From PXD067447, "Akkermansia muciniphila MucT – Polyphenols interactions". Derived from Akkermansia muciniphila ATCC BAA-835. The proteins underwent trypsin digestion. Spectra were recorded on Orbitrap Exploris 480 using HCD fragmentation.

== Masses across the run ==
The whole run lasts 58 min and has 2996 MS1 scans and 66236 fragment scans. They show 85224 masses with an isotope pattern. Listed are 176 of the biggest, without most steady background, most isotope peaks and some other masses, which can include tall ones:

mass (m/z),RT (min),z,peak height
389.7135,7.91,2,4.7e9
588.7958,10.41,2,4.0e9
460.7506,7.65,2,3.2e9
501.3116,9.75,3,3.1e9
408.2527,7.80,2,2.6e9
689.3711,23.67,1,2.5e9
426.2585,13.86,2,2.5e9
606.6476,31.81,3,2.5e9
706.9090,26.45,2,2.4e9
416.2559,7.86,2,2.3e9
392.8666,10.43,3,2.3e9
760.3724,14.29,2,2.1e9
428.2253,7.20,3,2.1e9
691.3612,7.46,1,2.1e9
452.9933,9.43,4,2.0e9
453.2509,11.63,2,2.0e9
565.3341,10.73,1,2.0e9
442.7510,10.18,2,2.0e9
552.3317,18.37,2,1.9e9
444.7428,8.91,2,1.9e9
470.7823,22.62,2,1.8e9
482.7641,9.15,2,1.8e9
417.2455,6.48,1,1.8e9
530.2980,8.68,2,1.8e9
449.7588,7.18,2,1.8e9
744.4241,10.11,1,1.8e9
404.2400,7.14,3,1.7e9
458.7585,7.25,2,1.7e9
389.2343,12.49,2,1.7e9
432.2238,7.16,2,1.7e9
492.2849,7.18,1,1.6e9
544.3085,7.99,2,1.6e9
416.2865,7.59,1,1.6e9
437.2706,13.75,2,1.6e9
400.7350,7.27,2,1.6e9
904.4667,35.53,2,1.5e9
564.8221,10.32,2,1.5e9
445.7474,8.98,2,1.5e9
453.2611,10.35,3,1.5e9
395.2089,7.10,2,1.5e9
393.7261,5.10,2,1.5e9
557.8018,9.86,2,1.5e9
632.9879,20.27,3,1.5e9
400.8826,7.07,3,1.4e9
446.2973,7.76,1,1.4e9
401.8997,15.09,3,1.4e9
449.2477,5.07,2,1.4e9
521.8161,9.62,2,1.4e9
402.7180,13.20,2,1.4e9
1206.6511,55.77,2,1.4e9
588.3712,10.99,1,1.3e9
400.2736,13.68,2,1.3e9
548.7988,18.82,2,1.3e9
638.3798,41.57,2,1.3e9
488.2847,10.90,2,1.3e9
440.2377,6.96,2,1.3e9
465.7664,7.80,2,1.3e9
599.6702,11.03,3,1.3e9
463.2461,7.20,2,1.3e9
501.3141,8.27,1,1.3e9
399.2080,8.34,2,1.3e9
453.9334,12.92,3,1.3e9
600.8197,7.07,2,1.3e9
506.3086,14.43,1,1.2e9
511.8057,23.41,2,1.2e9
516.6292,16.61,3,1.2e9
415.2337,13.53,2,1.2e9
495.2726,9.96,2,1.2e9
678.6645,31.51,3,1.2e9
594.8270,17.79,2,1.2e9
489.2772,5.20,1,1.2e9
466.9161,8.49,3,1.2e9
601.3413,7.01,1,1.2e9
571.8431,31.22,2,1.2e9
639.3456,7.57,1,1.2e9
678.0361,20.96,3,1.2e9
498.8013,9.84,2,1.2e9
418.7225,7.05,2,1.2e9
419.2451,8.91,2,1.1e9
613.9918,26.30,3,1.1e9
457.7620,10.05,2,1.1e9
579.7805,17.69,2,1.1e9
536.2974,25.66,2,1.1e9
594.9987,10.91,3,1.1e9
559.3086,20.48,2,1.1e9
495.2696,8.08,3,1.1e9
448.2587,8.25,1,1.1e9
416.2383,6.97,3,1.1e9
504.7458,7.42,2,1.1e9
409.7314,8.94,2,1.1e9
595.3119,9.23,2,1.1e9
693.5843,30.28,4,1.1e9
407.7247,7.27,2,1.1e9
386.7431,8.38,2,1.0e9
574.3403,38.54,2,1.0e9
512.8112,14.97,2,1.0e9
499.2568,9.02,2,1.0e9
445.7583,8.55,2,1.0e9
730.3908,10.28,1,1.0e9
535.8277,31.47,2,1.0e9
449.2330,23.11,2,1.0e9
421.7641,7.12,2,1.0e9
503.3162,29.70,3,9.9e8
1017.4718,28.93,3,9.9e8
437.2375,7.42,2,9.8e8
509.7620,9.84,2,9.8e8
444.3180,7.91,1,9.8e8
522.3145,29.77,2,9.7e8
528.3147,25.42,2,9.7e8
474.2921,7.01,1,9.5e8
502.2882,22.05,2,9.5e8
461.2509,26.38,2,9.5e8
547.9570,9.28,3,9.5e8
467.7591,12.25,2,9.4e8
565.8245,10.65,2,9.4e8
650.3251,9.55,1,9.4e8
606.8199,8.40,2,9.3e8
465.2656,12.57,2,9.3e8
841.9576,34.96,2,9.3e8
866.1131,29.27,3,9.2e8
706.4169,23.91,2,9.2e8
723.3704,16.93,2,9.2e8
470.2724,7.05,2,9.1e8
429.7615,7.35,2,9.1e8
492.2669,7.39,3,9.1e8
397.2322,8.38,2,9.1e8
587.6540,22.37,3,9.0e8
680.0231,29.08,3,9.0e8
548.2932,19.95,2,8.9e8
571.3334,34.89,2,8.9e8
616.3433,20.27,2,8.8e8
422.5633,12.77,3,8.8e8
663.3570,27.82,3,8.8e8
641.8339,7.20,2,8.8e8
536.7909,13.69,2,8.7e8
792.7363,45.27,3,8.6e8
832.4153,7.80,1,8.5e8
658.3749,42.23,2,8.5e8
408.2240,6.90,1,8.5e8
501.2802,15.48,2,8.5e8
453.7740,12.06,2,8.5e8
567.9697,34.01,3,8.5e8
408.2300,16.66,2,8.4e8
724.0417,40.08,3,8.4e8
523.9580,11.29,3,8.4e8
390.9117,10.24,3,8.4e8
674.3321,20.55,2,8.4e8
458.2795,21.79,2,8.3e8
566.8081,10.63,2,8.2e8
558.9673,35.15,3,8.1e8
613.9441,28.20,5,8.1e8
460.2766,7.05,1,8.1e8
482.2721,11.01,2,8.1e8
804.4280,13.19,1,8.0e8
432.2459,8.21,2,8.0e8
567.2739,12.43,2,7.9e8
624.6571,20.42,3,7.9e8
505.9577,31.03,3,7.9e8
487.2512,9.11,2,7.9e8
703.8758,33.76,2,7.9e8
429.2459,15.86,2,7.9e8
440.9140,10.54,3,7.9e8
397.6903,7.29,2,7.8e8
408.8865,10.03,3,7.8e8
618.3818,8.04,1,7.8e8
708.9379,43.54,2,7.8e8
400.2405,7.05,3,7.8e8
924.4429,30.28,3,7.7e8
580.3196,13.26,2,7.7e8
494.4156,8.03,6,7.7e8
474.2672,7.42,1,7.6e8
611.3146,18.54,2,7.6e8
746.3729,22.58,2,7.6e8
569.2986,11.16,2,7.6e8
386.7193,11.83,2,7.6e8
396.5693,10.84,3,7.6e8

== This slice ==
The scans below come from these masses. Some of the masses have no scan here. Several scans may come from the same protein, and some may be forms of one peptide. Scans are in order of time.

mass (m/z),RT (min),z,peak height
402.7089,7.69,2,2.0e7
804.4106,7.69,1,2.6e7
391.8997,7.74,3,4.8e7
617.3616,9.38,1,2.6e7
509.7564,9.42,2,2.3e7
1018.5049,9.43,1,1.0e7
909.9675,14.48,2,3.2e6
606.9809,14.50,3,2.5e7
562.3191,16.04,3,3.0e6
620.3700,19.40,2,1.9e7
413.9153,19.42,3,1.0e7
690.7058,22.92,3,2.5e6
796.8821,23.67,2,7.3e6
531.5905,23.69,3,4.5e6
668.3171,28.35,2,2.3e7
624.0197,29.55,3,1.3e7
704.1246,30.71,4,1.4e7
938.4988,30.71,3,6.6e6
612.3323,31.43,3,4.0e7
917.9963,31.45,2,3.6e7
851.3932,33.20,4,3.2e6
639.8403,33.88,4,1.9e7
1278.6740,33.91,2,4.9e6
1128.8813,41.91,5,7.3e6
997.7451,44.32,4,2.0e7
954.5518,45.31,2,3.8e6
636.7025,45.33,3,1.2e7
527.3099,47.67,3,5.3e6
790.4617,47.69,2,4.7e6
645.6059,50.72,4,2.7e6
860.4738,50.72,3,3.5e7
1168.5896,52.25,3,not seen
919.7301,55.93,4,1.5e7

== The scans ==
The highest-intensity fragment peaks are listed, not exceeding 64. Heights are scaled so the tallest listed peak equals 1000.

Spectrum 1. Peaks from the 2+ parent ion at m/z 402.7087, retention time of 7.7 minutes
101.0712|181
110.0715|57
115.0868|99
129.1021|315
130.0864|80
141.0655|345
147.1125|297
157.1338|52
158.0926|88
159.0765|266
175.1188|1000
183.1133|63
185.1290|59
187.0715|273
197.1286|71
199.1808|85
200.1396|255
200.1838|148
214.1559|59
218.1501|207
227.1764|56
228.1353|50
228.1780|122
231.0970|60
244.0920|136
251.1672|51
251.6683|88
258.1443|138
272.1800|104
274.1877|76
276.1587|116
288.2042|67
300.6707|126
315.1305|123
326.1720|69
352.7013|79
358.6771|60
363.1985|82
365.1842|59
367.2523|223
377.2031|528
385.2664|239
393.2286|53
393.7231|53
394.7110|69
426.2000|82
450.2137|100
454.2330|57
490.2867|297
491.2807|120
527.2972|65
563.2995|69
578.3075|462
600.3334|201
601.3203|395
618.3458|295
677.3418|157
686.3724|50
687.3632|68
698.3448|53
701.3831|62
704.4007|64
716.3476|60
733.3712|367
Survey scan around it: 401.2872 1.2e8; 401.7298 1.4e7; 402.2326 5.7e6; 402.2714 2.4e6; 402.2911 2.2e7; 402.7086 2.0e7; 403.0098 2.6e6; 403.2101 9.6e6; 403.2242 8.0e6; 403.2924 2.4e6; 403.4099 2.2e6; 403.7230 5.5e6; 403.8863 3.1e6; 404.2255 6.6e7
Peaks accounted for:
147.1125 → y(1)+ +K
276.1587 → y(2)+ +E
377.2031 → y(3)+ +T
490.2867 → y(4)+ +I
618.3458 → y(5)+ +Q
733.3712 → y(6)+ +D
187.0715 → b(2)+ +AD
315.1305 → b(3)+ +Q
129.1021 → y(1)-H2O+
130.0864 → y(1)-NH3+
258.1443 → y(2)-H2O+
600.3334 → y(5)-H2O+
601.3203 → y(5)-NH3+
300.6707 → y(5)-H2O++
716.3476 → y(6)-NH3+
358.6771 → y(6)-NH3++
159.0765 → a(2)+
101.0712 → imm Q
Sequences that fit: {"ADQITEK": "near certain"}

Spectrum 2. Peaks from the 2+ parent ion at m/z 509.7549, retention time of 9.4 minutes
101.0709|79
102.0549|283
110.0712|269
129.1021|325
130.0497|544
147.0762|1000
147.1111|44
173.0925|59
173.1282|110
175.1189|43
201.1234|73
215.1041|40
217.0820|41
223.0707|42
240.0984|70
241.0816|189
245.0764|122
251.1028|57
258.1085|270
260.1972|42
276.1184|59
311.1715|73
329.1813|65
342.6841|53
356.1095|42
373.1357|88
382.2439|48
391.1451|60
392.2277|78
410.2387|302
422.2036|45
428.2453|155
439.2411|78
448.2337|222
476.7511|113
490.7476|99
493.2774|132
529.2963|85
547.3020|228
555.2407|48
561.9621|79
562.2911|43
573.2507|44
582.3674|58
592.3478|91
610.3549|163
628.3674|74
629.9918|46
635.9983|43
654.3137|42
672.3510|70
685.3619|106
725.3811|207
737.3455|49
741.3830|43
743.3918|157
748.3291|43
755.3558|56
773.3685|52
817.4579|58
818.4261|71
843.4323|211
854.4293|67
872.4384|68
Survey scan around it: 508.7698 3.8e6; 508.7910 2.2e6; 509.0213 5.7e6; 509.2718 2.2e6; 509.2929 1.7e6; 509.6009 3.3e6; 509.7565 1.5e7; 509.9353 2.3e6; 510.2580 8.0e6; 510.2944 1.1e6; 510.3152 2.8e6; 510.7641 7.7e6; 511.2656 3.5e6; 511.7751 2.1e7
Peaks accounted for:
147.0762 → y(1)+ +Q
276.1184 → y(2)+ +E
391.1451 → y(3)+ +D
818.4261 → y(7)+
329.1813 → b(3)+ +EAK
428.2453 → b(4)+ +V
529.2963 → b(5)+ +T
628.3674 → b(6)+ +V
743.3918 → b(7)+ +D
872.4384 → b(8)+ +E
130.0497 → y(1)-NH3+
258.1085 → y(2)-H2O+
373.1357 → y(3)-H2O+
573.2507 → y(5)-H2O+
311.1715 → b(3)-H2O+
410.2387 → b(4)-H2O+
610.3549 → b(6)-H2O+
725.3811 → b(7)-H2O+
854.4293 → b(8)-H2O+
102.0549 → a(1)+
173.0925 → a(2)+
173.1282 → internal VT-CO
201.1234 → internal VT
215.1041 → internal VD
217.0820 → internal DE-CO
245.0764 → internal DE
101.0709 → imm Q
Sequences that fit: {"EAKVTVDEQ": "near certain"}

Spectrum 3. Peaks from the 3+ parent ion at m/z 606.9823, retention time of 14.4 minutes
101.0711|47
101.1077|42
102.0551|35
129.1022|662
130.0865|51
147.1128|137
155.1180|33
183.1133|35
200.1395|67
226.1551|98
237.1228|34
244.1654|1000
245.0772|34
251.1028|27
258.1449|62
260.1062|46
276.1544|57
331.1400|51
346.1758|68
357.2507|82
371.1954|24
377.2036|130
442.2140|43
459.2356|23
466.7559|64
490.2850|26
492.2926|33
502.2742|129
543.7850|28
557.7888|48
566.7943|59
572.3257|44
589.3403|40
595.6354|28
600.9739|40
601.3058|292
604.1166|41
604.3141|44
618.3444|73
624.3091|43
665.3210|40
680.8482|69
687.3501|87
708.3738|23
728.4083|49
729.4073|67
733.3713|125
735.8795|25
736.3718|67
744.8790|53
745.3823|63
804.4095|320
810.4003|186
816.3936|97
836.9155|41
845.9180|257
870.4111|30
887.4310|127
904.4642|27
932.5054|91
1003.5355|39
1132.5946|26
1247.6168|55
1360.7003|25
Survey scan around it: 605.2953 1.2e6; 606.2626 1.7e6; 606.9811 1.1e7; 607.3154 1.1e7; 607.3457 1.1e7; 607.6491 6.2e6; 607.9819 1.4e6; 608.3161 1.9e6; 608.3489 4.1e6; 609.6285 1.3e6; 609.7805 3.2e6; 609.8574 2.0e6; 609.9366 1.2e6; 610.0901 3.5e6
Against scan 1, this peptide measures about 1014.52 Da heavier. Recurring here: scan 1's y(1)+, y(2)+, y(3)+, y(4)+, y(5)+ and y(6)+.
Peaks accounted for:
147.1128 → y(1)+ +K
276.1544 → y(2)+ +E
377.2036 → y(3)+ +T
490.2850 → y(4)+ +I
618.3444 → y(5)+ +Q
733.3713 → y(6)+ +D
804.4095 → y(7)+ +A
932.5054 → y(8)+ +K
466.7559 → y(8)++
1003.5355 → y(9)+ +A
502.2742 → y(9)++
1132.5946 → y(10)+ +E
566.7943 → y(10)++
1247.6168 → y(11)+ +D
624.3091 → y(11)++
1360.7003 → y(12)+ +I
680.8482 → y(12)++
744.8790 → y(13)++ +Q
810.4003 → y(14)++ +M
845.9180 → y(15)++ +A
200.1395 → b(2)+ +KA
459.2356 → b(4)+ +MQ
572.3257 → b(5)+ +I
687.3501 → b(6)+ +D
816.3936 → b(7)+ +E
887.4310 → b(8)+ +A
543.7850 → b(10)++ +KA
601.3058 → b(11)++ +D
665.3210 → b(12)++ +Q
836.9155 → b(15)++ +ITE
129.1022 → y(1)-H2O+
130.0865 → y(1)-NH3+
258.1449 → y(2)-H2O+
557.7888 → y(10)-H2O++
735.8795 → y(13)-H2O++
736.3718 → y(13)-NH3++
183.1133 → b(2)-NH3+
442.2140 → b(4)-NH3+
870.4111 → b(8)-NH3+
101.1077 → a(1)+
600.9739 → precursor-H2O+++
245.0772 → internal DE
260.1062 → internal MQ
101.0711 → imm Q
102.0551 → imm E
745.3823 → y(13)++ iso1
Sequences that fit: {"KAMQIDEAKADQITEK": "near certain"}

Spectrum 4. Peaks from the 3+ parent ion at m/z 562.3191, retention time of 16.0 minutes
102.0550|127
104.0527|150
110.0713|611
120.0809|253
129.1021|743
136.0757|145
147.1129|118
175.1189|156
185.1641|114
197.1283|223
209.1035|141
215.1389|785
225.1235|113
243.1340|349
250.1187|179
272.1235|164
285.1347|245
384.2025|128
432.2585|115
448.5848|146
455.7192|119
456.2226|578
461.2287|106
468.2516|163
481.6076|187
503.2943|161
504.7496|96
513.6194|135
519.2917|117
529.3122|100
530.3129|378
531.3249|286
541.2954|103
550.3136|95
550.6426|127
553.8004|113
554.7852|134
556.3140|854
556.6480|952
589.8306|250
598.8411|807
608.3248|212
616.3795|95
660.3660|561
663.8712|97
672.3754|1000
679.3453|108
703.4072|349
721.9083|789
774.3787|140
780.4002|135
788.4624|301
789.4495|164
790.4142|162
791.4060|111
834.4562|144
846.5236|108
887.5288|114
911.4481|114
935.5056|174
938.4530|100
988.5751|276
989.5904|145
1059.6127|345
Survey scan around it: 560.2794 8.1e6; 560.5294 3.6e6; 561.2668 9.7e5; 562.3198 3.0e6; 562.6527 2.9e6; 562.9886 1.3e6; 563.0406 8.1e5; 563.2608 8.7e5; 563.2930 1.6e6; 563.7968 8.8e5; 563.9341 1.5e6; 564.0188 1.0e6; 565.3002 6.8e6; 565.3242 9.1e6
Peaks accounted for:
147.1129 → y(1)+ +K
432.2585 → y(3)+ +RE
531.3249 → y(4)+ +V
660.3660 → y(5)+ +E
788.4624 → y(6)+ +K
887.5288 → y(7)+ +V
988.5751 → y(8)+ +T
1059.6127 → y(9)+ +A
530.3129 → y(9)++
598.8411 → y(10)++ +H
672.3754 → y(11)++ +F
448.5848 → y(11)+++
721.9083 → y(12)++ +V
481.6076 → y(12)+++
243.1340 → b(2)+ +EL
129.1021 → y(1)-H2O+
589.8306 → y(10)-H2O++
225.1235 → b(2)-H2O+
608.3248 → b(5)-H2O+
780.4002 → b(7)-H2O+
102.0550 → a(1)+
215.1389 → a(2)+
556.3140 → precursor-H2O+++
556.6480 → precursor-NH3+++
209.1035 → internal HA
285.1347 → internal FH
384.2025 → internal VFH
110.0713 → imm H
120.0809 → imm F
Sequences that fit: {"ELVFHATVKEVREK": "near certain"}

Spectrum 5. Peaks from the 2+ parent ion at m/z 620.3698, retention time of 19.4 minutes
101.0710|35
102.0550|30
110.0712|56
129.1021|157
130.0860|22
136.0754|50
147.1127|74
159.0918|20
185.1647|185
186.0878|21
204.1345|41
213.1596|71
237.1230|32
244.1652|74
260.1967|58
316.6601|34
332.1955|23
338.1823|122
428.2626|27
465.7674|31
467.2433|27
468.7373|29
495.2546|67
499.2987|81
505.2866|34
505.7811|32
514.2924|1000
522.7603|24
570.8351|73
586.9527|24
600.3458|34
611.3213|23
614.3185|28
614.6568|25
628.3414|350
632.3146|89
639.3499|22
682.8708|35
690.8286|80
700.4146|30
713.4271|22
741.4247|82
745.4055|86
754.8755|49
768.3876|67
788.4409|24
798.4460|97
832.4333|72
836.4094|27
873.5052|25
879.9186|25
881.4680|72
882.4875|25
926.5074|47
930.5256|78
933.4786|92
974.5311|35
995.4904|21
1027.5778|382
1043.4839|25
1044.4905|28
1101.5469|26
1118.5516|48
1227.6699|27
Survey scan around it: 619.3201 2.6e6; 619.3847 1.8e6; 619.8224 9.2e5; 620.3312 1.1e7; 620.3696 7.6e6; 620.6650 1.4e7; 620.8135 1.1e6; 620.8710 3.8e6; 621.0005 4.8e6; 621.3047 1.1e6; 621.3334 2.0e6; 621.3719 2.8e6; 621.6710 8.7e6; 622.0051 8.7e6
Peaks accounted for:
147.1127 → y(1)+ +K
260.1967 → y(2)+ +L
745.4055 → y(6)+
873.5052 → y(7)+ +K
930.5256 → y(8)+ +G
465.7674 → y(8)++
1027.5778 → y(9)+ +P
514.2924 → y(9)++
570.8351 → y(10)++ +L
213.1596 → b(2)+ +VL
129.1021 → y(1)-H2O+
130.0860 → y(1)-NH3+
505.2866 → y(9)-H2O++
505.7811 → y(9)-NH3++
185.1647 → a(2)+
639.3499 → internal PGKNLE
102.0550 → imm E
Sequences that fit: {"VLPGKNLEELK": "near certain"}
Likely also present: RLSAAELGQTSIHYQGK [z=3] - y(2)+ 204.1345, y(3)+ 332.1955, b(4)+ 428.2626, y(4)+ 495.2546, b(5)+ 499.2987, b(6)+ 628.3414, y(5)+ 632.3146, b(7)+ 741.4247, b(8)+ 798.4460, y(7)+ 832.4333, b(9)+ 926.5074, y(8)+ 933.4786, y(10)+ 1118.5516, b(12)+ 1227.6699

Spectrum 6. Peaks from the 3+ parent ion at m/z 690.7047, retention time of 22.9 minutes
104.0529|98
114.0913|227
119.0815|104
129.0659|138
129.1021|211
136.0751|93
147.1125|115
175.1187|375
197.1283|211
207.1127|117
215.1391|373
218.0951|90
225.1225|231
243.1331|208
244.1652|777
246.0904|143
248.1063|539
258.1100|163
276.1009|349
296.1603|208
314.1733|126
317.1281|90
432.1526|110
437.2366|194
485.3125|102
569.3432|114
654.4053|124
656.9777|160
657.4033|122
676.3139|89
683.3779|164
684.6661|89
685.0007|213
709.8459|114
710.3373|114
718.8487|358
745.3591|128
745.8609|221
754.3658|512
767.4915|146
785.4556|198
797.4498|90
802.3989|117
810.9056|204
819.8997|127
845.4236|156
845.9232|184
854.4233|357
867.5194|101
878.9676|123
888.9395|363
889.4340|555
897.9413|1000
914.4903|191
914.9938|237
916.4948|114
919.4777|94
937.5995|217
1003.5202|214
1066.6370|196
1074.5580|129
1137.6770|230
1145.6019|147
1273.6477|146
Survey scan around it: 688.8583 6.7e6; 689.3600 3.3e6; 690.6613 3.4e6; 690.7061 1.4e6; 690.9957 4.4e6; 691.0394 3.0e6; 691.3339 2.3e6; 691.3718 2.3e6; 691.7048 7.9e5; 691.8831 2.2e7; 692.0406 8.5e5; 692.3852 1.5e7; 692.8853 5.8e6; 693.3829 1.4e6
Peaks accounted for: no ion series assigned
Sequences that fit: none found

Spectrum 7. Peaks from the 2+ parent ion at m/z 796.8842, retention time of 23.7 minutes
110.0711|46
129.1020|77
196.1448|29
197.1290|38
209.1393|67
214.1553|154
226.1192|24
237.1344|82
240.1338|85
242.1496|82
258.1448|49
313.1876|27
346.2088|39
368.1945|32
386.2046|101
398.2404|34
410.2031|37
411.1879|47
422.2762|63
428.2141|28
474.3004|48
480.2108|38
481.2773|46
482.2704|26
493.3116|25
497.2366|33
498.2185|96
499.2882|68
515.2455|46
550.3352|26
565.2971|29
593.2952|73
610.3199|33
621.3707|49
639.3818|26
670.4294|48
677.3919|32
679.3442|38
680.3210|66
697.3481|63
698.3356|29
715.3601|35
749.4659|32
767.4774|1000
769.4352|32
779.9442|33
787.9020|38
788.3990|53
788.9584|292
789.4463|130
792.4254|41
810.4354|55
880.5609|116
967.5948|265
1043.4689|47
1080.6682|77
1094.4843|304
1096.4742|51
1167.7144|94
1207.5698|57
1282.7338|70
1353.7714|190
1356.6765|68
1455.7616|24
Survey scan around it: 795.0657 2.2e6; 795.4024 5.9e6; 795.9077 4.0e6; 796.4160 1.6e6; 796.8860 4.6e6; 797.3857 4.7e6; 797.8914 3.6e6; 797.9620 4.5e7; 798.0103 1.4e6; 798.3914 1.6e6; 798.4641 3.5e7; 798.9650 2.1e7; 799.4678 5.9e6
Peaks accounted for:
565.2971 → y(5)+
680.3210 → y(6)+ +D
1094.4843 → y(10)+
1207.5698 → y(11)+ +L
258.1448 → b(2)+ +EK
386.2046 → b(3)+ +Q
499.2882 → b(4)+ +L
129.1020 → y(1)-H2O+
240.1338 → b(2)-H2O+
368.1945 → b(3)-H2O+
481.2773 → b(4)-H2O+
Sequences that fit: {"EKQLPAMDDAFAEK": "very likely"}

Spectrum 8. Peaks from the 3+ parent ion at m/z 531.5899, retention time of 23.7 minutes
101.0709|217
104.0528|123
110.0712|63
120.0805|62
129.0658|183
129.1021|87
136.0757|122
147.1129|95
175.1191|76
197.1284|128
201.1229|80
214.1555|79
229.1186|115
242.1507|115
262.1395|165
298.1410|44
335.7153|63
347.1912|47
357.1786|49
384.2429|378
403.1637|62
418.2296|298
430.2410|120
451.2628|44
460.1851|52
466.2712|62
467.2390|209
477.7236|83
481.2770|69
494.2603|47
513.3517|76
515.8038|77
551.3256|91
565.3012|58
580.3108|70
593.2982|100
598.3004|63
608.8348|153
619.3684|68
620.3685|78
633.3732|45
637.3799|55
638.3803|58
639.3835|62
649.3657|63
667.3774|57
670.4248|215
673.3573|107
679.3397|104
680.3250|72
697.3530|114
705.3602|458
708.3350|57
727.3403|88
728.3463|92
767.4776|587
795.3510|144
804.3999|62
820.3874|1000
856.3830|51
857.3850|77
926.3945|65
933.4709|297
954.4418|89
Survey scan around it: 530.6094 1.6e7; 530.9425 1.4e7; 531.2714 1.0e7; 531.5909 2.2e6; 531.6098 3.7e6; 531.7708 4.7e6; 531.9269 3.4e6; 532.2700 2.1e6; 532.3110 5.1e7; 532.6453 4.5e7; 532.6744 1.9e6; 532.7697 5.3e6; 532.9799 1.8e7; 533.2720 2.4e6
Peaks accounted for:
147.1129 → y(1)+ +K
347.1912 → y(3)+ +AE
494.2603 → y(4)+ +F
565.3012 → y(5)+ +A
680.3250 → y(6)+ +D
795.3510 → y(7)+ +D
926.3945 → y(8)+ +M
667.3774 → b(6)+
129.1021 → y(1)-H2O+
481.2770 → b(4)-H2O+
649.3657 → b(6)-H2O+
639.3835 → a(6)+
101.0709 → imm Q
104.0528 → imm M
120.0805 → imm F
Sequences that fit: {"EKQLPAMDDAFAEK": "very likely"}
Likely also present: KRPAPSPEEFFER [z=3] - y(1)+ 175.1191, y(4)+ 598.3004, b(6)+ 637.3799, y(5)+ 727.3403, y(6)+ 856.3830

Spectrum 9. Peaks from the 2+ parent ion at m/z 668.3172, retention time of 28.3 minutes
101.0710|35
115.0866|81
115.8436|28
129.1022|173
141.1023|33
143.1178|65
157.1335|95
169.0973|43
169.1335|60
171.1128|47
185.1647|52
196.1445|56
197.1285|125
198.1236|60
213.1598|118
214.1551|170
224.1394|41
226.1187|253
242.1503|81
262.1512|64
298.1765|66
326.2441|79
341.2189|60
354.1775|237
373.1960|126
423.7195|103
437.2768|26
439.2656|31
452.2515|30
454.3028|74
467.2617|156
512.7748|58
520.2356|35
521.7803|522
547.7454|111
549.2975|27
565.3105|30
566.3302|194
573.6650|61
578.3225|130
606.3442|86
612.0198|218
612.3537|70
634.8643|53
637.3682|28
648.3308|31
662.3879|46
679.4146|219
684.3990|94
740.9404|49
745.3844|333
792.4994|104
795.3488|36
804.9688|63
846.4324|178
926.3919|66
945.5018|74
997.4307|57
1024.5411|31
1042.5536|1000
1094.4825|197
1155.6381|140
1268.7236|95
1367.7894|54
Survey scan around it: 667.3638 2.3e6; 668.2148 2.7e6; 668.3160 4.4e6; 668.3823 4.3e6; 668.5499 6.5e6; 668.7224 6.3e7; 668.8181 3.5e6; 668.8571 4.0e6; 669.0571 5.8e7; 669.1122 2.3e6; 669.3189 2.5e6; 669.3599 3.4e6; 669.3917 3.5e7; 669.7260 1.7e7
Peaks accounted for:
795.3488 → y(7)+
926.3919 → y(8)+ +M
997.4307 → y(9)+ +A
1094.4825 → y(10)+ +P
547.7454 → y(10)++
242.1503 → b(2)+ +QL
129.1022 → y(1)-H2O+
224.1394 → b(2)-H2O+
101.0710 → a(1)+
214.1551 → a(2)+
Sequences that fit: {"QLPAMDDAFAEK": "very likely"}

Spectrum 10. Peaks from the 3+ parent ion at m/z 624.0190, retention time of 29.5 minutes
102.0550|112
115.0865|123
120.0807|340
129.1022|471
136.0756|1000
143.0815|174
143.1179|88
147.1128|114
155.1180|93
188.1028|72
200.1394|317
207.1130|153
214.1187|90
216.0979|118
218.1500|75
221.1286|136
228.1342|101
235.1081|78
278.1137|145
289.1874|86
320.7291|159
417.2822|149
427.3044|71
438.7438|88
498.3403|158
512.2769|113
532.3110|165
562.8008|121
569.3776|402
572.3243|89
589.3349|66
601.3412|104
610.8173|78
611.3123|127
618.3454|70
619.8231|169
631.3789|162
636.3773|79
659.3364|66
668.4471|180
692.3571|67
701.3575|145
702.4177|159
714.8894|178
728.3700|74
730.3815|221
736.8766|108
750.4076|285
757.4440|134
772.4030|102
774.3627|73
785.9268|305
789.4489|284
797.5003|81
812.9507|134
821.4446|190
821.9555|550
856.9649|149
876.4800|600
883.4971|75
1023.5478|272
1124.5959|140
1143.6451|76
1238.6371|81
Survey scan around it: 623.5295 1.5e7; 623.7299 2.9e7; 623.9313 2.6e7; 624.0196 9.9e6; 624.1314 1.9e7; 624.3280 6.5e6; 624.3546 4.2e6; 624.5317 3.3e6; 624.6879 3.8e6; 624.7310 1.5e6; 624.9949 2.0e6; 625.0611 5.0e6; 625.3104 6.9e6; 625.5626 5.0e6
Peaks accounted for:
601.3412 → y(5)+
730.3815 → y(6)+ +E
1143.6451 → y(10)+
572.3243 → y(10)++
636.3773 → y(11)++ +K
757.4440 → y(13)++ +EL
821.9555 → y(14)++ +E
228.1342 → b(2)+ +NL
812.9507 → y(14)-H2O++
200.1394 → a(2)+
618.3454 → precursor-NH3+++
102.0550 → imm E
Sequences that fit: {"NLEELKTALKENLAQR": "very likely"}

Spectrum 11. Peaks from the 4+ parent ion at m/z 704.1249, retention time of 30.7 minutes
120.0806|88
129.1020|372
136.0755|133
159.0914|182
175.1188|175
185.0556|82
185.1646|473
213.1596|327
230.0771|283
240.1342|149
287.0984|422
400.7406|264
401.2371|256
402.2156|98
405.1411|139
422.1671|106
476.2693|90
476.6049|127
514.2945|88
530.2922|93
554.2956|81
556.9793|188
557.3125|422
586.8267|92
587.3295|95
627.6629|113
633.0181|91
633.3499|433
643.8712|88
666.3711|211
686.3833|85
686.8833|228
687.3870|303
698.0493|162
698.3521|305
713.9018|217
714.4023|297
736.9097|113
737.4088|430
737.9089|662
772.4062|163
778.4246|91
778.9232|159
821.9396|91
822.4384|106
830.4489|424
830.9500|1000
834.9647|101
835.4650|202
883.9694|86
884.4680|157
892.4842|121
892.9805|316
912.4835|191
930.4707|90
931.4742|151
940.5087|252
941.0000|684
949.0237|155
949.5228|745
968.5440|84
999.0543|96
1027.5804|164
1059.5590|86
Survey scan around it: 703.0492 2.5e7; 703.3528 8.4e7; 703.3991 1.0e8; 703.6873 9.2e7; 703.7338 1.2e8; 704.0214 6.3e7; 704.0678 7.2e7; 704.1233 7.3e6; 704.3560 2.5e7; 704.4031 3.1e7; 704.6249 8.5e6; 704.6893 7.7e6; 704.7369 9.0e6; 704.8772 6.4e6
Peaks accounted for:
1027.5804 → y(9)+
514.2945 → y(9)++
772.4062 → y(21)+++
129.1020 → y(1)-H2O+
240.1342 → b(2)-H2O+
120.0806 → imm F
Sequences that fit: {"EKQLPAMDDAFAEKVLPGKNLEELK": "toss-up"}

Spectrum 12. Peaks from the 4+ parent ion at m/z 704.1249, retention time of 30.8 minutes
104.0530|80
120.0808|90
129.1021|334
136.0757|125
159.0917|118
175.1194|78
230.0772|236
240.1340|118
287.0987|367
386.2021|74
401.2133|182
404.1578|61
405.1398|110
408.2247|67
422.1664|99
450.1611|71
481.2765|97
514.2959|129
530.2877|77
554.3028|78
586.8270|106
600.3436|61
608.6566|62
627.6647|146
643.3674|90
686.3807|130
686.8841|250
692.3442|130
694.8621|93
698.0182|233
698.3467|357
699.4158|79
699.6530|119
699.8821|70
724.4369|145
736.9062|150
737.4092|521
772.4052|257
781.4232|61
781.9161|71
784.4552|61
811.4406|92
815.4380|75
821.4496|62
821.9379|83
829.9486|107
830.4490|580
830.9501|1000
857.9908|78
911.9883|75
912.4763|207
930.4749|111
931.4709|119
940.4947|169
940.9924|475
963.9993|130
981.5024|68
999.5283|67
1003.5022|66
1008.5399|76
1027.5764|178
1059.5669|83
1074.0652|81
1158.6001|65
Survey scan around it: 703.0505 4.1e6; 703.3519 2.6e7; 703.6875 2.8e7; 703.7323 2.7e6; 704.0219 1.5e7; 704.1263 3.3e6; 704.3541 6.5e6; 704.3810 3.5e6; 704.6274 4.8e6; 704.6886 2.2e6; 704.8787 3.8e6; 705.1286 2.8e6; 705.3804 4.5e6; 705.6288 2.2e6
Peaks accounted for:
1027.5764 → y(9)+
514.2959 → y(9)++
784.4552 → y(14)++
857.9908 → y(15)++ +F
1008.5399 → y(18)++ +DDA
1074.0652 → y(19)++ +M
772.4052 → y(21)+++ +PA
386.2021 → b(3)+ +EKQ
129.1021 → y(1)-H2O+
999.5283 → y(18)-H2O++
240.1340 → b(2)-H2O+
481.2765 → b(4)-H2O+
104.0530 → imm M
120.0808 → imm F
Sequences that fit: {"EKQLPAMDDAFAEKVLPGKNLEELK": "very likely"}
Likely also present: DNGYWTSLLKDSQAKPER [z=3] - y(1)+ 175.1194, b(2)+ 230.0772, b(3)+ 287.0987, y(3)+ 401.2133, b(4)+ 450.1611, y(5)+ 600.3436, y(7)+ 815.4380

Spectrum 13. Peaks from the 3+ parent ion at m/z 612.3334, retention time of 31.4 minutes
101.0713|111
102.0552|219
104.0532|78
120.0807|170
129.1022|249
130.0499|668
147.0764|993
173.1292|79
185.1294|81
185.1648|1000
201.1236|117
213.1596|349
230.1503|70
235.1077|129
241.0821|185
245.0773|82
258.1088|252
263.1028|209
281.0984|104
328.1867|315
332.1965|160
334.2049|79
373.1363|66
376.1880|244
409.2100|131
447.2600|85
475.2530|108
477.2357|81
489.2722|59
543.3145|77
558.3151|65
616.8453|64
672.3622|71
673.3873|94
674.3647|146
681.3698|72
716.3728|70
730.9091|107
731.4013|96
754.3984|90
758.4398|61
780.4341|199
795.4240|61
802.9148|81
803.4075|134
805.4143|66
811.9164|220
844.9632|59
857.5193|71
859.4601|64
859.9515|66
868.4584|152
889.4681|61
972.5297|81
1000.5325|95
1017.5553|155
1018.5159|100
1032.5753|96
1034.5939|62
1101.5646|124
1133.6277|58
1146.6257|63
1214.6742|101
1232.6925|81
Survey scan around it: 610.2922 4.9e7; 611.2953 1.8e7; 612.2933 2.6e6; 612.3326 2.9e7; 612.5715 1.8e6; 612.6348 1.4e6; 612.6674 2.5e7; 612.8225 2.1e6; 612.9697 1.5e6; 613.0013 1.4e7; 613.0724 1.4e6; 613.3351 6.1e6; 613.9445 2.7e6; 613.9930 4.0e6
Peaks accounted for:
147.0764 → y(1)+ +Q
889.4681 → y(8)+
1018.5159 → y(9)+ +E
754.3984 → y(13)++
811.9164 → y(14)++ +D
868.4584 → y(15)++ +L
213.1596 → b(2)+ +VL
328.1867 → b(3)+ +D
475.2530 → b(4)+ +F
1017.5553 → b(9)+
673.3873 → b(12)++ +KVT
780.4341 → b(14)++ +VD
844.9632 → b(15)++ +E
130.0499 → y(1)-NH3+
258.1088 → y(2)-H2O+
373.1363 → y(3)-H2O+
672.3622 → y(12)-NH3++
802.9148 → y(14)-H2O++
803.4075 → y(14)-NH3++
859.4601 → y(15)-H2O++
859.9515 → y(15)-NH3++
1000.5325 → b(9)-NH3+
185.1648 → a(2)+
447.2600 → a(4)+
173.1292 → internal VT-CO
201.1236 → internal VT
230.1503 → internal TK
235.1077 → internal DF-CO
245.0773 → internal DE
263.1028 → internal DF
376.1880 → internal LDF
477.2357 → internal DFLT
489.2722 → internal LDFL
101.0713 → imm Q
102.0552 → imm E
120.0807 → imm F
Sequences that fit: {"VLDFLTKEAKVTVDEQ": "near certain"}

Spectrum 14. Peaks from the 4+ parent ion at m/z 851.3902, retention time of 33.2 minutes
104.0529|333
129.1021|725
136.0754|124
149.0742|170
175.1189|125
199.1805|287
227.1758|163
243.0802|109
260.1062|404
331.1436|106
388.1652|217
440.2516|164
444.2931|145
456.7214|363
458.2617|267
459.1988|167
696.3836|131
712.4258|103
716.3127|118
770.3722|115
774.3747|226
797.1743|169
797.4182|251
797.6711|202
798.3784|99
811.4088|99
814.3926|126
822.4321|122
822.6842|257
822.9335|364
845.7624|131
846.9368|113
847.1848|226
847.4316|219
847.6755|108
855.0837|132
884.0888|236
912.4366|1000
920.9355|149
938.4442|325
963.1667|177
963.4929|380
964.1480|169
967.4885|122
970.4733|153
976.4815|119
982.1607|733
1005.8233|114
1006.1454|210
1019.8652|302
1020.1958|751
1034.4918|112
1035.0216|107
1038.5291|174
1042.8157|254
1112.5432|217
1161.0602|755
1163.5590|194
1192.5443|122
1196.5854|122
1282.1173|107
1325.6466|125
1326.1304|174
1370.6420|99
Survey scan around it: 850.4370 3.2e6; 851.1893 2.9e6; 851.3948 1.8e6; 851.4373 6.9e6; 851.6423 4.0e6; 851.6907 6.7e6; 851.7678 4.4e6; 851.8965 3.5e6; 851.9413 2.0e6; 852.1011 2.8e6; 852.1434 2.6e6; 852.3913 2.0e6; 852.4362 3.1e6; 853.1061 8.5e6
Peaks accounted for:
1112.5432 → y(19)++
1161.0602 → y(20)++ +P
774.3747 → y(20)+++
1196.5854 → y(21)++ +A
1282.1173 → y(23)++ +GN
855.0837 → y(23)+++
1325.6466 → y(24)++ +S
884.0888 → y(24)+++
938.4442 → y(25)+++ +Y
260.1062 → b(2)+ +MQ
388.1652 → b(3)+ +Q
459.1988 → b(4)+ +A
129.1021 → y(1)-H2O+
243.0802 → b(2)-NH3+
331.1436 → internal QAM
104.0529 → imm M
136.0754 → imm Y
Sequences that fit: {"MQQAMYSGNAPADMDKFVEEAREEAKQEAK": "very likely"}
Likely also present: DTKLGPEEITRDIPNAGDEALKNLDHDGVIR [z=4] - y(1)+ 175.1189, y(4)+ 444.2931, b(4)+ 458.2617, y(6)+ 696.3836, y(7)+ 811.4088

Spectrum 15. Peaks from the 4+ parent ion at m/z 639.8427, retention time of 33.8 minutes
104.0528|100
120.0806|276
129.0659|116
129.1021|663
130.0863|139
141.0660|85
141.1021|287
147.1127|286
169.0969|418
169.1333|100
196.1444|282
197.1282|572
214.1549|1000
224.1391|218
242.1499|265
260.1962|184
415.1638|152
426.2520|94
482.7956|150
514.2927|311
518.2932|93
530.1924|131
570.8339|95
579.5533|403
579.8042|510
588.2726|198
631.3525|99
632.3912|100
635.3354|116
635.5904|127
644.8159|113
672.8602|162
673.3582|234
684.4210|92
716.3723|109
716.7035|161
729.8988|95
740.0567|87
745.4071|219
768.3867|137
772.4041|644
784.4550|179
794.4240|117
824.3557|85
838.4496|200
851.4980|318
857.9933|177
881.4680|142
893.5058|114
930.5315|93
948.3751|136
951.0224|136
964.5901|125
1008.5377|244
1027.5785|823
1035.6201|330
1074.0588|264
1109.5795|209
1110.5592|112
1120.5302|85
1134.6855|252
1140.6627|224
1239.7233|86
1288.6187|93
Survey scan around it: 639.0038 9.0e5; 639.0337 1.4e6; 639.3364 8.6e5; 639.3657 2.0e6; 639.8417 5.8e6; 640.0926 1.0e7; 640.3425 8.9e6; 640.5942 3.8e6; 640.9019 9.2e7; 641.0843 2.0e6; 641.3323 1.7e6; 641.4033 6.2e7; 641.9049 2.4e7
Against scan 12, the neutral mass is about 257.13 Da lighter. Recurring here: that scan's y(9)+, y(9)++, y(14)++, y(15)++, y(18)++, y(19)++ and y(21)+++.
Peaks accounted for:
147.1127 → y(1)+ +K
260.1962 → y(2)+ +L
745.4071 → y(6)+
930.5315 → y(8)+ +GK
1027.5785 → y(9)+ +P
514.2927 → y(9)++
1140.6627 → y(10)+ +L
570.8339 → y(10)++
1239.7233 → y(11)+ +V
684.4210 → y(12)++ +K
784.4550 → y(14)++ +AE
857.9933 → y(15)++ +F
893.5058 → y(16)++ +A
951.0224 → y(17)++ +D
1008.5377 → y(18)++ +D
1074.0588 → y(19)++ +M
716.3723 → y(19)+++
1109.5795 → y(20)++ +A
740.0567 → y(20)+++
772.4041 → y(21)+++ +P
579.5533 → y(21)++++
242.1499 → b(2)+ +QL
129.1021 → y(1)-H2O+
130.0863 → y(1)-NH3+
224.1391 → b(2)-H2O+
824.3557 → b(8)-H2O+
214.1549 → a(2)+
635.3354 → precursor-H2O++++
635.5904 → precursor-NH3++++
141.1021 → internal PA-CO
169.0969 → internal PA
415.1638 → internal PAMD
530.1924 → internal PAMDD
104.0528 → imm M
120.0806 → imm F
579.8042 → y(21)++++ iso1
716.7035 → y(19)+++ iso1
Sequences that fit: {"QLPAMDDAFAEKVLPGKNLEELK": "near certain"}

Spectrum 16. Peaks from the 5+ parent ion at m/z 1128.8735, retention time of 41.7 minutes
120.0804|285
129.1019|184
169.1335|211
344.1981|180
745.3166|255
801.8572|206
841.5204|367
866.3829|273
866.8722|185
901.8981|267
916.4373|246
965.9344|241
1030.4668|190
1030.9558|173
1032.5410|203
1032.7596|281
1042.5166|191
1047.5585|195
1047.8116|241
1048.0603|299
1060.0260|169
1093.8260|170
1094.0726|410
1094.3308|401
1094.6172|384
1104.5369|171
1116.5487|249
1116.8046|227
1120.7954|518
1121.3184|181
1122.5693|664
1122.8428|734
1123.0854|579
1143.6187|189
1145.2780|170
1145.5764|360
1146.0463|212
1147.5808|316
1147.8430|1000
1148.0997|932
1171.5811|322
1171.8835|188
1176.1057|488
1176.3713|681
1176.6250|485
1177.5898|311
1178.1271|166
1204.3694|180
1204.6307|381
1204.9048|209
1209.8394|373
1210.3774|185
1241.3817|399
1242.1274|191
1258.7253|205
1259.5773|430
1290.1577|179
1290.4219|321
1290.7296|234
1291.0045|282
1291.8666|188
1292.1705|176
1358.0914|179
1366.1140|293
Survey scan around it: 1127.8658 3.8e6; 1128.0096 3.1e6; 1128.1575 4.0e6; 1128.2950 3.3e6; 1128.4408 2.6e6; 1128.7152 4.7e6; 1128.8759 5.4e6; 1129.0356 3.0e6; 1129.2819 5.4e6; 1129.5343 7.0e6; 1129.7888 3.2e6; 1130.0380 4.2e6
Peaks accounted for: no ion series assigned
Sequences that fit: unknown

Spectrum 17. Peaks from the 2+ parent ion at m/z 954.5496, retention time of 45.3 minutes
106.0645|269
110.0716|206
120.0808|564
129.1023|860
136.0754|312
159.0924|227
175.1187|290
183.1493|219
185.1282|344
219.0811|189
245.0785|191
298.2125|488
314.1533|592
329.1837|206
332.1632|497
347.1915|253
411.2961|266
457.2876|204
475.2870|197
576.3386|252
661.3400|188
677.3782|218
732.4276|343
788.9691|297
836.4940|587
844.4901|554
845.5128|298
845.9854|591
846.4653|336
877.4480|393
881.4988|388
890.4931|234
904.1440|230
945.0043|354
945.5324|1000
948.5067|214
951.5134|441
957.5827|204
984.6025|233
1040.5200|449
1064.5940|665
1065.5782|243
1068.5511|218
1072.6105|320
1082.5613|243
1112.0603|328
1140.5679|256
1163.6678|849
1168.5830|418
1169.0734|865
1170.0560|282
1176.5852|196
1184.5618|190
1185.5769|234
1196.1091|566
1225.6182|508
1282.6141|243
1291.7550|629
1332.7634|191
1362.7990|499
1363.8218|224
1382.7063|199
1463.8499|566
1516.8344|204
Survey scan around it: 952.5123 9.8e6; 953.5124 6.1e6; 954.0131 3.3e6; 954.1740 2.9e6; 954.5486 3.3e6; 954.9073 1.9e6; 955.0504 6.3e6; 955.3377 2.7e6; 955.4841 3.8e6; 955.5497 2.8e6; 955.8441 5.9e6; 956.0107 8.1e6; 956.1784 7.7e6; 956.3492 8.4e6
Peaks accounted for:
347.1915 → y(3)+ +EAK
475.2870 → y(4)+ +K
576.3386 → y(5)+ +T
836.4940 → y(7)+ +FL
951.5134 → y(8)+ +D
1064.5940 → y(9)+ +L
1163.6678 → y(10)+ +V
1291.7550 → y(11)+ +K
1362.7990 → y(12)+ +A
1463.8499 → y(13)+ +T
732.4276 → y(13)++
788.9691 → y(14)++ +L
845.5128 → y(15)++ +L
219.0811 → b(2)+ +MS
332.1632 → b(3)+ +L
844.4901 → b(8)+
957.5827 → b(9)+ +L
1072.6105 → b(10)+ +D
1332.7634 → b(12)+ +FL
845.9854 → b(15)++ +TKE
881.4988 → b(16)++ +A
129.1023 → y(1)-H2O+
329.1837 → y(3)-H2O+
314.1533 → b(3)-H2O+
945.5324 → precursor-H2O++
120.0808 → imm F
Sequences that fit: {"MSLLTAKVLDFLTKEAK": "near certain"}

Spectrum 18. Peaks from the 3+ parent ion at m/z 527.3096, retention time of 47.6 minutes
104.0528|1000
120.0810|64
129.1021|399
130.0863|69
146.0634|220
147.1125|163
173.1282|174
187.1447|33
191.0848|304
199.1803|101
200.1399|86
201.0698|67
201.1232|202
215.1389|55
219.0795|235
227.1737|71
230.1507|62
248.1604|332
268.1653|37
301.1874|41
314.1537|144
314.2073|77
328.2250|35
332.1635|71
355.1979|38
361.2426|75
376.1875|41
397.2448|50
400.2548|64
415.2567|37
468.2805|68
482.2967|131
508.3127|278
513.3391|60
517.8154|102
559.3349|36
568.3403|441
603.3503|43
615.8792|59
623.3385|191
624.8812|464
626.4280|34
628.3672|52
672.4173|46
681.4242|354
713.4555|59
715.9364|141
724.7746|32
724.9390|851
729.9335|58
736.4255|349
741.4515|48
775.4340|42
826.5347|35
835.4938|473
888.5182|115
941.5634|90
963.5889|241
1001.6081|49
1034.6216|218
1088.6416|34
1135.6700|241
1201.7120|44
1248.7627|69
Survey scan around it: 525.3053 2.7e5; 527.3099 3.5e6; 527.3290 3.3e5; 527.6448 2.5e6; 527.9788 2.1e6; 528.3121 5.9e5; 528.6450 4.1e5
Relative to scan 17, the neutral mass is about 328.18 Da lighter. Recurring here: scan 17's b(2)+ and b(3)+. Shifted by that mass: that scan's y(4)+ to 147.1125 (y(1)+ here), y(5)+ to 248.1604 (y(2)+ here), y(7)+ to 508.3127 (y(4)+ here), y(8)+ to 623.3385 (y(5)+ here), y(9)+ to 736.4255 (y(6)+ here).
Peaks accounted for:
147.1125 → y(1)+ +K
248.1604 → y(2)+ +T
361.2426 → y(3)+ +L
508.3127 → y(4)+ +F
623.3385 → y(5)+ +D
736.4255 → y(6)+ +L
835.4938 → y(7)+ +V
963.5889 → y(8)+ +K
482.2967 → y(8)++
1034.6216 → y(9)+ +A
517.8154 → y(9)++
1135.6700 → y(10)+ +T
568.3403 → y(10)++
1248.7627 → y(11)+ +L
624.8812 → y(11)++
681.4242 → y(12)++ +L
724.9390 → y(13)++ +S
219.0795 → b(2)+ +MS
332.1635 → b(3)+ +L
129.1021 → y(1)-H2O+
130.0863 → y(1)-NH3+
230.1507 → y(2)-H2O+
559.3349 → y(10)-H2O++
615.8792 → y(11)-H2O++
672.4173 → y(12)-H2O++
715.9364 → y(13)-H2O++
201.0698 → b(2)-H2O+
314.1537 → b(3)-H2O+
191.0848 → a(2)+
173.1282 → internal SL-CO
187.1447 → internal LT-CO
199.1803 → internal LL-CO
200.1399 → internal AK
201.1232 → internal SL
215.1389 → internal LT
227.1737 → internal LL
301.1874 → internal TAK
314.2073 → internal SLL
328.2250 → internal LLT
376.1875 → internal LDF
400.2548 → internal TAKV
415.2567 → internal SLLT
104.0528 → imm M
120.0810 → imm F
Sequences that fit: {"MSLLTAKVLDFLTK": "near certain"}

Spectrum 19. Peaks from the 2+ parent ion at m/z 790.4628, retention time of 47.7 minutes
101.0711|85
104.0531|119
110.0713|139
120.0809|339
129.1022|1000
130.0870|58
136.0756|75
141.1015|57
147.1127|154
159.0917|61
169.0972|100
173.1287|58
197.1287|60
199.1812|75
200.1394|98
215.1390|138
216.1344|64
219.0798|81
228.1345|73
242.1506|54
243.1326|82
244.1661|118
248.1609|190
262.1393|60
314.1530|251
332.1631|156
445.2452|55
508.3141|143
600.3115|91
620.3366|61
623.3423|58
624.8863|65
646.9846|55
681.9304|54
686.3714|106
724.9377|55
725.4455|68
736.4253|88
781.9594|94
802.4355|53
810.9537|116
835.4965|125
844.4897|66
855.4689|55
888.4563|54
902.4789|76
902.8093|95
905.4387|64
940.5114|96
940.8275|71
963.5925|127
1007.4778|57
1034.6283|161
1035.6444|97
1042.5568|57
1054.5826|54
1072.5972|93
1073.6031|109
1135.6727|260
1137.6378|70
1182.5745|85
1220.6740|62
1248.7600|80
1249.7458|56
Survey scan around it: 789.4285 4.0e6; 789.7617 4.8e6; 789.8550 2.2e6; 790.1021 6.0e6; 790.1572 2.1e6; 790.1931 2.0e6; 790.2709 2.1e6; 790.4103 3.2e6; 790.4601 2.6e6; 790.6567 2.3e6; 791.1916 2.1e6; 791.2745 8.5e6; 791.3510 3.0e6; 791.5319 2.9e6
The same neutral mass as scan 18, at another charge and at about the same time. Shared peaks include that scan's y(6)+, y(7)+, y(8)+, y(9)+, y(10)+, y(11)+, y(11)++ and y(13)++.
Peaks accounted for:
147.1127 → y(1)+ +K
248.1609 → y(2)+ +T
508.3141 → y(4)+ +FL
623.3423 → y(5)+ +D
736.4253 → y(6)+ +L
835.4965 → y(7)+ +V
963.5925 → y(8)+ +K
1034.6283 → y(9)+ +A
1135.6727 → y(10)+ +T
1248.7600 → y(11)+ +L
624.8863 → y(11)++
724.9377 → y(13)++ +SL
219.0798 → b(2)+ +MS
332.1631 → b(3)+ +L
445.2452 → b(4)+ +L
844.4897 → b(8)+
1072.5972 → b(10)+ +LD
129.1022 → y(1)-H2O+
130.0870 → y(1)-NH3+
314.1530 → b(3)-H2O+
1054.5826 → b(10)-H2O+
781.9594 → precursor-NH3++
197.1287 → internal LT-H2O
200.1394 → internal AK
215.1390 → internal LT
104.0531 → imm M
120.0809 → imm F
725.4455 → y(13)++ iso1
1073.6031 → b(10)+ iso1
Sequences that fit: {"MSLLTAKVLDFLTK": "near certain"}

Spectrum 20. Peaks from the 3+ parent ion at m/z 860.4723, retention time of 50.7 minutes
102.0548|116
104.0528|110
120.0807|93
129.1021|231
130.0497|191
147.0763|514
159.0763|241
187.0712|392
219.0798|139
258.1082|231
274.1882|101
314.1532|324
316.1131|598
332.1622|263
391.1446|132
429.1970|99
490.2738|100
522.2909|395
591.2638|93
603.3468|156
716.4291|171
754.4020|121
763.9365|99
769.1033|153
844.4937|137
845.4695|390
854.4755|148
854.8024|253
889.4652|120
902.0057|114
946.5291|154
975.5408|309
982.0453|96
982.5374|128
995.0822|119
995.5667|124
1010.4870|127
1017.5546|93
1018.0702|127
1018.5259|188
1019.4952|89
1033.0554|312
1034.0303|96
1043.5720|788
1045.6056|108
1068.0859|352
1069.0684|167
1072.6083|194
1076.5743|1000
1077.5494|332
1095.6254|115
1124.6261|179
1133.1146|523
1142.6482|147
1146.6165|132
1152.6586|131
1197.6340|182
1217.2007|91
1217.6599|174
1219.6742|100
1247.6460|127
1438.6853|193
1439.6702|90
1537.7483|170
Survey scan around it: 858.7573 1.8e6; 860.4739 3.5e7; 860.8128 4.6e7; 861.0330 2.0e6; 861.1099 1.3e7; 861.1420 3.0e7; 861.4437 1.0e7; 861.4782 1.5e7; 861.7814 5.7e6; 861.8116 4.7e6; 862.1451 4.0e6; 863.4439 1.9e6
Relative to scan 17, this peptide measures about 671.31 Da heavier. The peaks in common include scan 17's b(2)+, b(3)+, b(8)+ and b(10)+. Shifted by that mass, divided by the ion's charge: scan 17's y(4)+ to 1146.6165 (y(10)+ here), y(5)+ to 1247.6460 (y(11)+ here), y(13)++ to 1068.0859 (y(19)++ here), y(14)++ to 1124.6261 (y(20)++ here).
Peaks accounted for:
147.0763 → y(1)+ +Q
391.1446 → y(3)+ +DE
591.2638 → y(5)+ +TV
889.4652 → y(8)+ +AKV
1146.6165 → y(10)+ +KE
1247.6460 → y(11)+ +T
754.4020 → y(13)++ +FL
982.0453 → y(17)++
1017.5546 → y(18)++ +A
1068.0859 → y(19)++ +T
1124.6261 → y(20)++ +L
219.0798 → b(2)+ +MS
332.1622 → b(3)+ +L
844.4937 → b(8)+
1072.6083 → b(10)+ +LD
1219.6742 → b(11)+ +F
995.0822 → b(18)++
1045.6056 → b(19)++ +T
1152.6586 → b(21)++ +VD
130.0497 → y(1)-NH3+
258.1082 → y(2)-H2O+
314.1532 → b(3)-H2O+
854.4755 → precursor-H2O+++
854.8024 → precursor-NH3+++
102.0548 → imm E
104.0528 → imm M
120.0807 → imm F
Sequences that fit: {"MSLLTAKVLDFLTKEAKVTVDEQ": "near certain"}
Likely also present: DAELSDFIYRVEVPTELISEVR [z=3] - b(2)+ 187.0712, y(2)+ 274.1882, b(3)+ 316.1131, b(4)+ 429.1970, y(5)+ 603.3468, y(6)+ 716.4291, y(7)+ 845.4695, y(9)+ 1043.5720, y(10)+ 1142.6482, b(12)+ 1438.6853, b(13)+ 1537.7483

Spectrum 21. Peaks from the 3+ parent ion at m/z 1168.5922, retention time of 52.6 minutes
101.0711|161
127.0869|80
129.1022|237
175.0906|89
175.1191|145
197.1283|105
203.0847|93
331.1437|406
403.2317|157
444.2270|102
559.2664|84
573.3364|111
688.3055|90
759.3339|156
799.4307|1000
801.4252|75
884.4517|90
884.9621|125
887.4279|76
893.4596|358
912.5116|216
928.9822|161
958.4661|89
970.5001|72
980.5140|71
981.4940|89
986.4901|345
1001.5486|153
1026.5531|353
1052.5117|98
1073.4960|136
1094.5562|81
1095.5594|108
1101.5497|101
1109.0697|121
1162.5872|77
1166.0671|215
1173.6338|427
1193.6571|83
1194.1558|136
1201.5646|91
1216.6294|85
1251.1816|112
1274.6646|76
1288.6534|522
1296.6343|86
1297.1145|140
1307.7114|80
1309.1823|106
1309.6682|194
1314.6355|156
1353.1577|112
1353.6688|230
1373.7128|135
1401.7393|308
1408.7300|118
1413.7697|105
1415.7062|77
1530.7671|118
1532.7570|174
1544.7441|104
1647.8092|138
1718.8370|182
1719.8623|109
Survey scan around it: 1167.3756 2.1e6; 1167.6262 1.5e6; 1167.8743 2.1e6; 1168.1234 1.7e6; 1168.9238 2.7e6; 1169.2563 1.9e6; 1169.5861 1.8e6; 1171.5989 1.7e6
Peaks accounted for:
175.1191 → y(1)+ +R
403.2317 → y(3)+ +VE
573.3364 → y(5)+ +AV
799.4307 → y(7)+ +PE
912.5116 → y(8)+ +L
1026.5531 → y(9)+ +N
1173.6338 → y(10)+ +F
1288.6534 → y(11)+ +D
1401.7393 → y(12)+ +L
1647.8092 → y(14)+ +DM
1718.8370 → y(15)+ +A
980.5140 → y(17)++ +KL
1095.5594 → y(19)++ +TE
1408.7300 → y(25)++
1530.7671 → y(27)++ +DE
203.0847 → b(2)+ +AM
331.1437 → b(3)+ +Q
444.2270 → b(4)+ +I
688.3055 → b(6)+ +DE
759.3339 → b(7)+ +A
887.4279 → b(8)+ +K
958.4661 → b(9)+ +A
1073.4960 → b(10)+ +D
1201.5646 → b(11)+ +Q
1314.6355 → b(12)+ +I
1544.7441 → b(14)+ +TE
893.4596 → b(16)++ +KL
928.9822 → b(17)++ +A
986.4901 → b(18)++ +D
1166.0671 → b(21)++ +MLD
1296.6343 → b(23)++ +FN
1353.1577 → b(24)++ +L
884.4517 → b(16)-H2O++
175.0906 → a(2)+
1162.5872 → precursor-H2O+++
101.0711 → imm Q
1353.6688 → b(24)++ iso1
Sequences that fit: {"AMQIDEAKADQITEKLADMLDFNLPEAVVER": "near certain"}

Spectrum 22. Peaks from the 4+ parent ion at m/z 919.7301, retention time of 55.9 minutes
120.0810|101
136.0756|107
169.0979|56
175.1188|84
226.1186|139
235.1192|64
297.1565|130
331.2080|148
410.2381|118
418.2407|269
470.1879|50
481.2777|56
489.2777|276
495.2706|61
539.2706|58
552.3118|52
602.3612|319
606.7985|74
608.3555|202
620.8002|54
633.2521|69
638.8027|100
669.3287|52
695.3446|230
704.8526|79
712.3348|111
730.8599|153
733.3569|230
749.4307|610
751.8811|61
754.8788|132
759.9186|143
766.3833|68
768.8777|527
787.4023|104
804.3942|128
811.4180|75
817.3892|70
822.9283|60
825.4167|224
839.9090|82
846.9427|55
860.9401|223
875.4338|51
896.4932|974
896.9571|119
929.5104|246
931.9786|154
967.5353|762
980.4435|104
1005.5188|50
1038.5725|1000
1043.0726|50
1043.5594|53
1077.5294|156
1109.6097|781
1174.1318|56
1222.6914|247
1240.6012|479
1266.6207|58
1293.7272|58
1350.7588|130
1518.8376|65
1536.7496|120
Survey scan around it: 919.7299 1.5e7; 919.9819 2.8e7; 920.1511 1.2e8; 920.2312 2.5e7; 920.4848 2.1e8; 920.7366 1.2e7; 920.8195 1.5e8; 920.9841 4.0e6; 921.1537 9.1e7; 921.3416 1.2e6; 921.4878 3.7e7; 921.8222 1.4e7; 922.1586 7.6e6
Peaks accounted for:
929.5104 → y(16)++
1043.0726 → y(18)++ +NL
1174.1318 → y(20)++ +DF
608.3555 → y(10)-H2O++
120.0810 → imm F
136.0756 → imm Y
Sequences that fit: {"ADQITEKLADMLDFNLPEAVVEREVYGILQQK": "toss-up"}
Likely also present: FLPHIPQEDYPAGALAAAFFIASGVR [z=3] - y(1)+ 175.1188, y(3)+ 331.2080, y(4)+ 418.2407, y(5)+ 489.2777, b(4)+ 495.2706, y(6)+ 602.3612, y(7)+ 749.4307, y(8)+ 896.4932, y(9)+ 967.5353, y(10)+ 1038.5725, b(9)+ 1077.5294, y(11)+ 1109.6097, y(12)+ 1222.6914, b(10)+ 1240.6012, y(13)+ 1293.7272, y(14)+ 1350.7588, y(16)+ 1518.8376, b(14)+ 1536.7496

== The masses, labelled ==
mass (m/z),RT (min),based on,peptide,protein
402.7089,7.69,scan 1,ADQITEK,tig
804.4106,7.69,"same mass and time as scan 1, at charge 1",ADQITEK,tig
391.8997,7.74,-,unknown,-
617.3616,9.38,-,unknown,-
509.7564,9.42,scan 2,EAKVTVDEQ,tig
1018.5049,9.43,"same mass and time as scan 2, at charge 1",EAKVTVDEQ,tig
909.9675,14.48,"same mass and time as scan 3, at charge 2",KAMQIDEAKADQITEK,tig
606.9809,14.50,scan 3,KAMQIDEAKADQITEK,tig
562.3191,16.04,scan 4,ELVFHATVKEVREK,tig
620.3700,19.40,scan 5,VLPGKNLEELK,tig
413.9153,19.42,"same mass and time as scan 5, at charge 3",VLPGKNLEELK,tig
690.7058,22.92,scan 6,unknown,-
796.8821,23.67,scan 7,EKQLPAMDDAFAEK,tig
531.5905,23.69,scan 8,EKQLPAMDDAFAEK,tig
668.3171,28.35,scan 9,QLPAMDDAFAEK,tig
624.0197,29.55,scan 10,NLEELKTALKENLAQR,tig
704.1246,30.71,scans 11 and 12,EKQLPAMDDAFAEKVLPGKNLEELK,tig
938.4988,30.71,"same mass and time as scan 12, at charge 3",EKQLPAMDDAFAEKVLPGKNLEELK,tig
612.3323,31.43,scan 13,VLDFLTKEAKVTVDEQ,tig
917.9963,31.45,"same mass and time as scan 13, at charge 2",VLDFLTKEAKVTVDEQ,tig
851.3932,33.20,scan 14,MQQAMYSGNAPADMDKFVEEAREEAKQEAK,tig
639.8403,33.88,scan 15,QLPAMDDAFAEKVLPGKNLEELK,tig
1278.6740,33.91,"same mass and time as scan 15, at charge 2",QLPAMDDAFAEKVLPGKNLEELK,tig
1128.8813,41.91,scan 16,unknown,-
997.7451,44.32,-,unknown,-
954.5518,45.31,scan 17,MSLLTAKVLDFLTKEAK,tig
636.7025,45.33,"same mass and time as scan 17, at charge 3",MSLLTAKVLDFLTKEAK,tig
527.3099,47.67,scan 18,MSLLTAKVLDFLTK,tig
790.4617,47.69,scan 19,MSLLTAKVLDFLTK,tig
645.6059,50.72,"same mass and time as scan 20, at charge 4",MSLLTAKVLDFLTKEAKVTVDEQ,tig
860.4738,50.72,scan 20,MSLLTAKVLDFLTKEAKVTVDEQ,tig
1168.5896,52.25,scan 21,AMQIDEAKADQITEKLADMLDFNLPEAVVER,tig
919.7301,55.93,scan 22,ADQITEKLADMLDFNLPEAVVEREVYGILQQK (uncertain),"tig, if the peptide is right"

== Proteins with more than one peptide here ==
- Scans 1, 2, 3, 4, 5, 7, 8, 9, 10, 12, 13, 14, 15, 17, 18, 19, 20 and 21: 16 peptides of Trigger factor (tig, B2UQZ3). These scans cover residues 239-317, 327-356 and 414-436 of its 436 residues. Scans 11 and 22 may belong here too.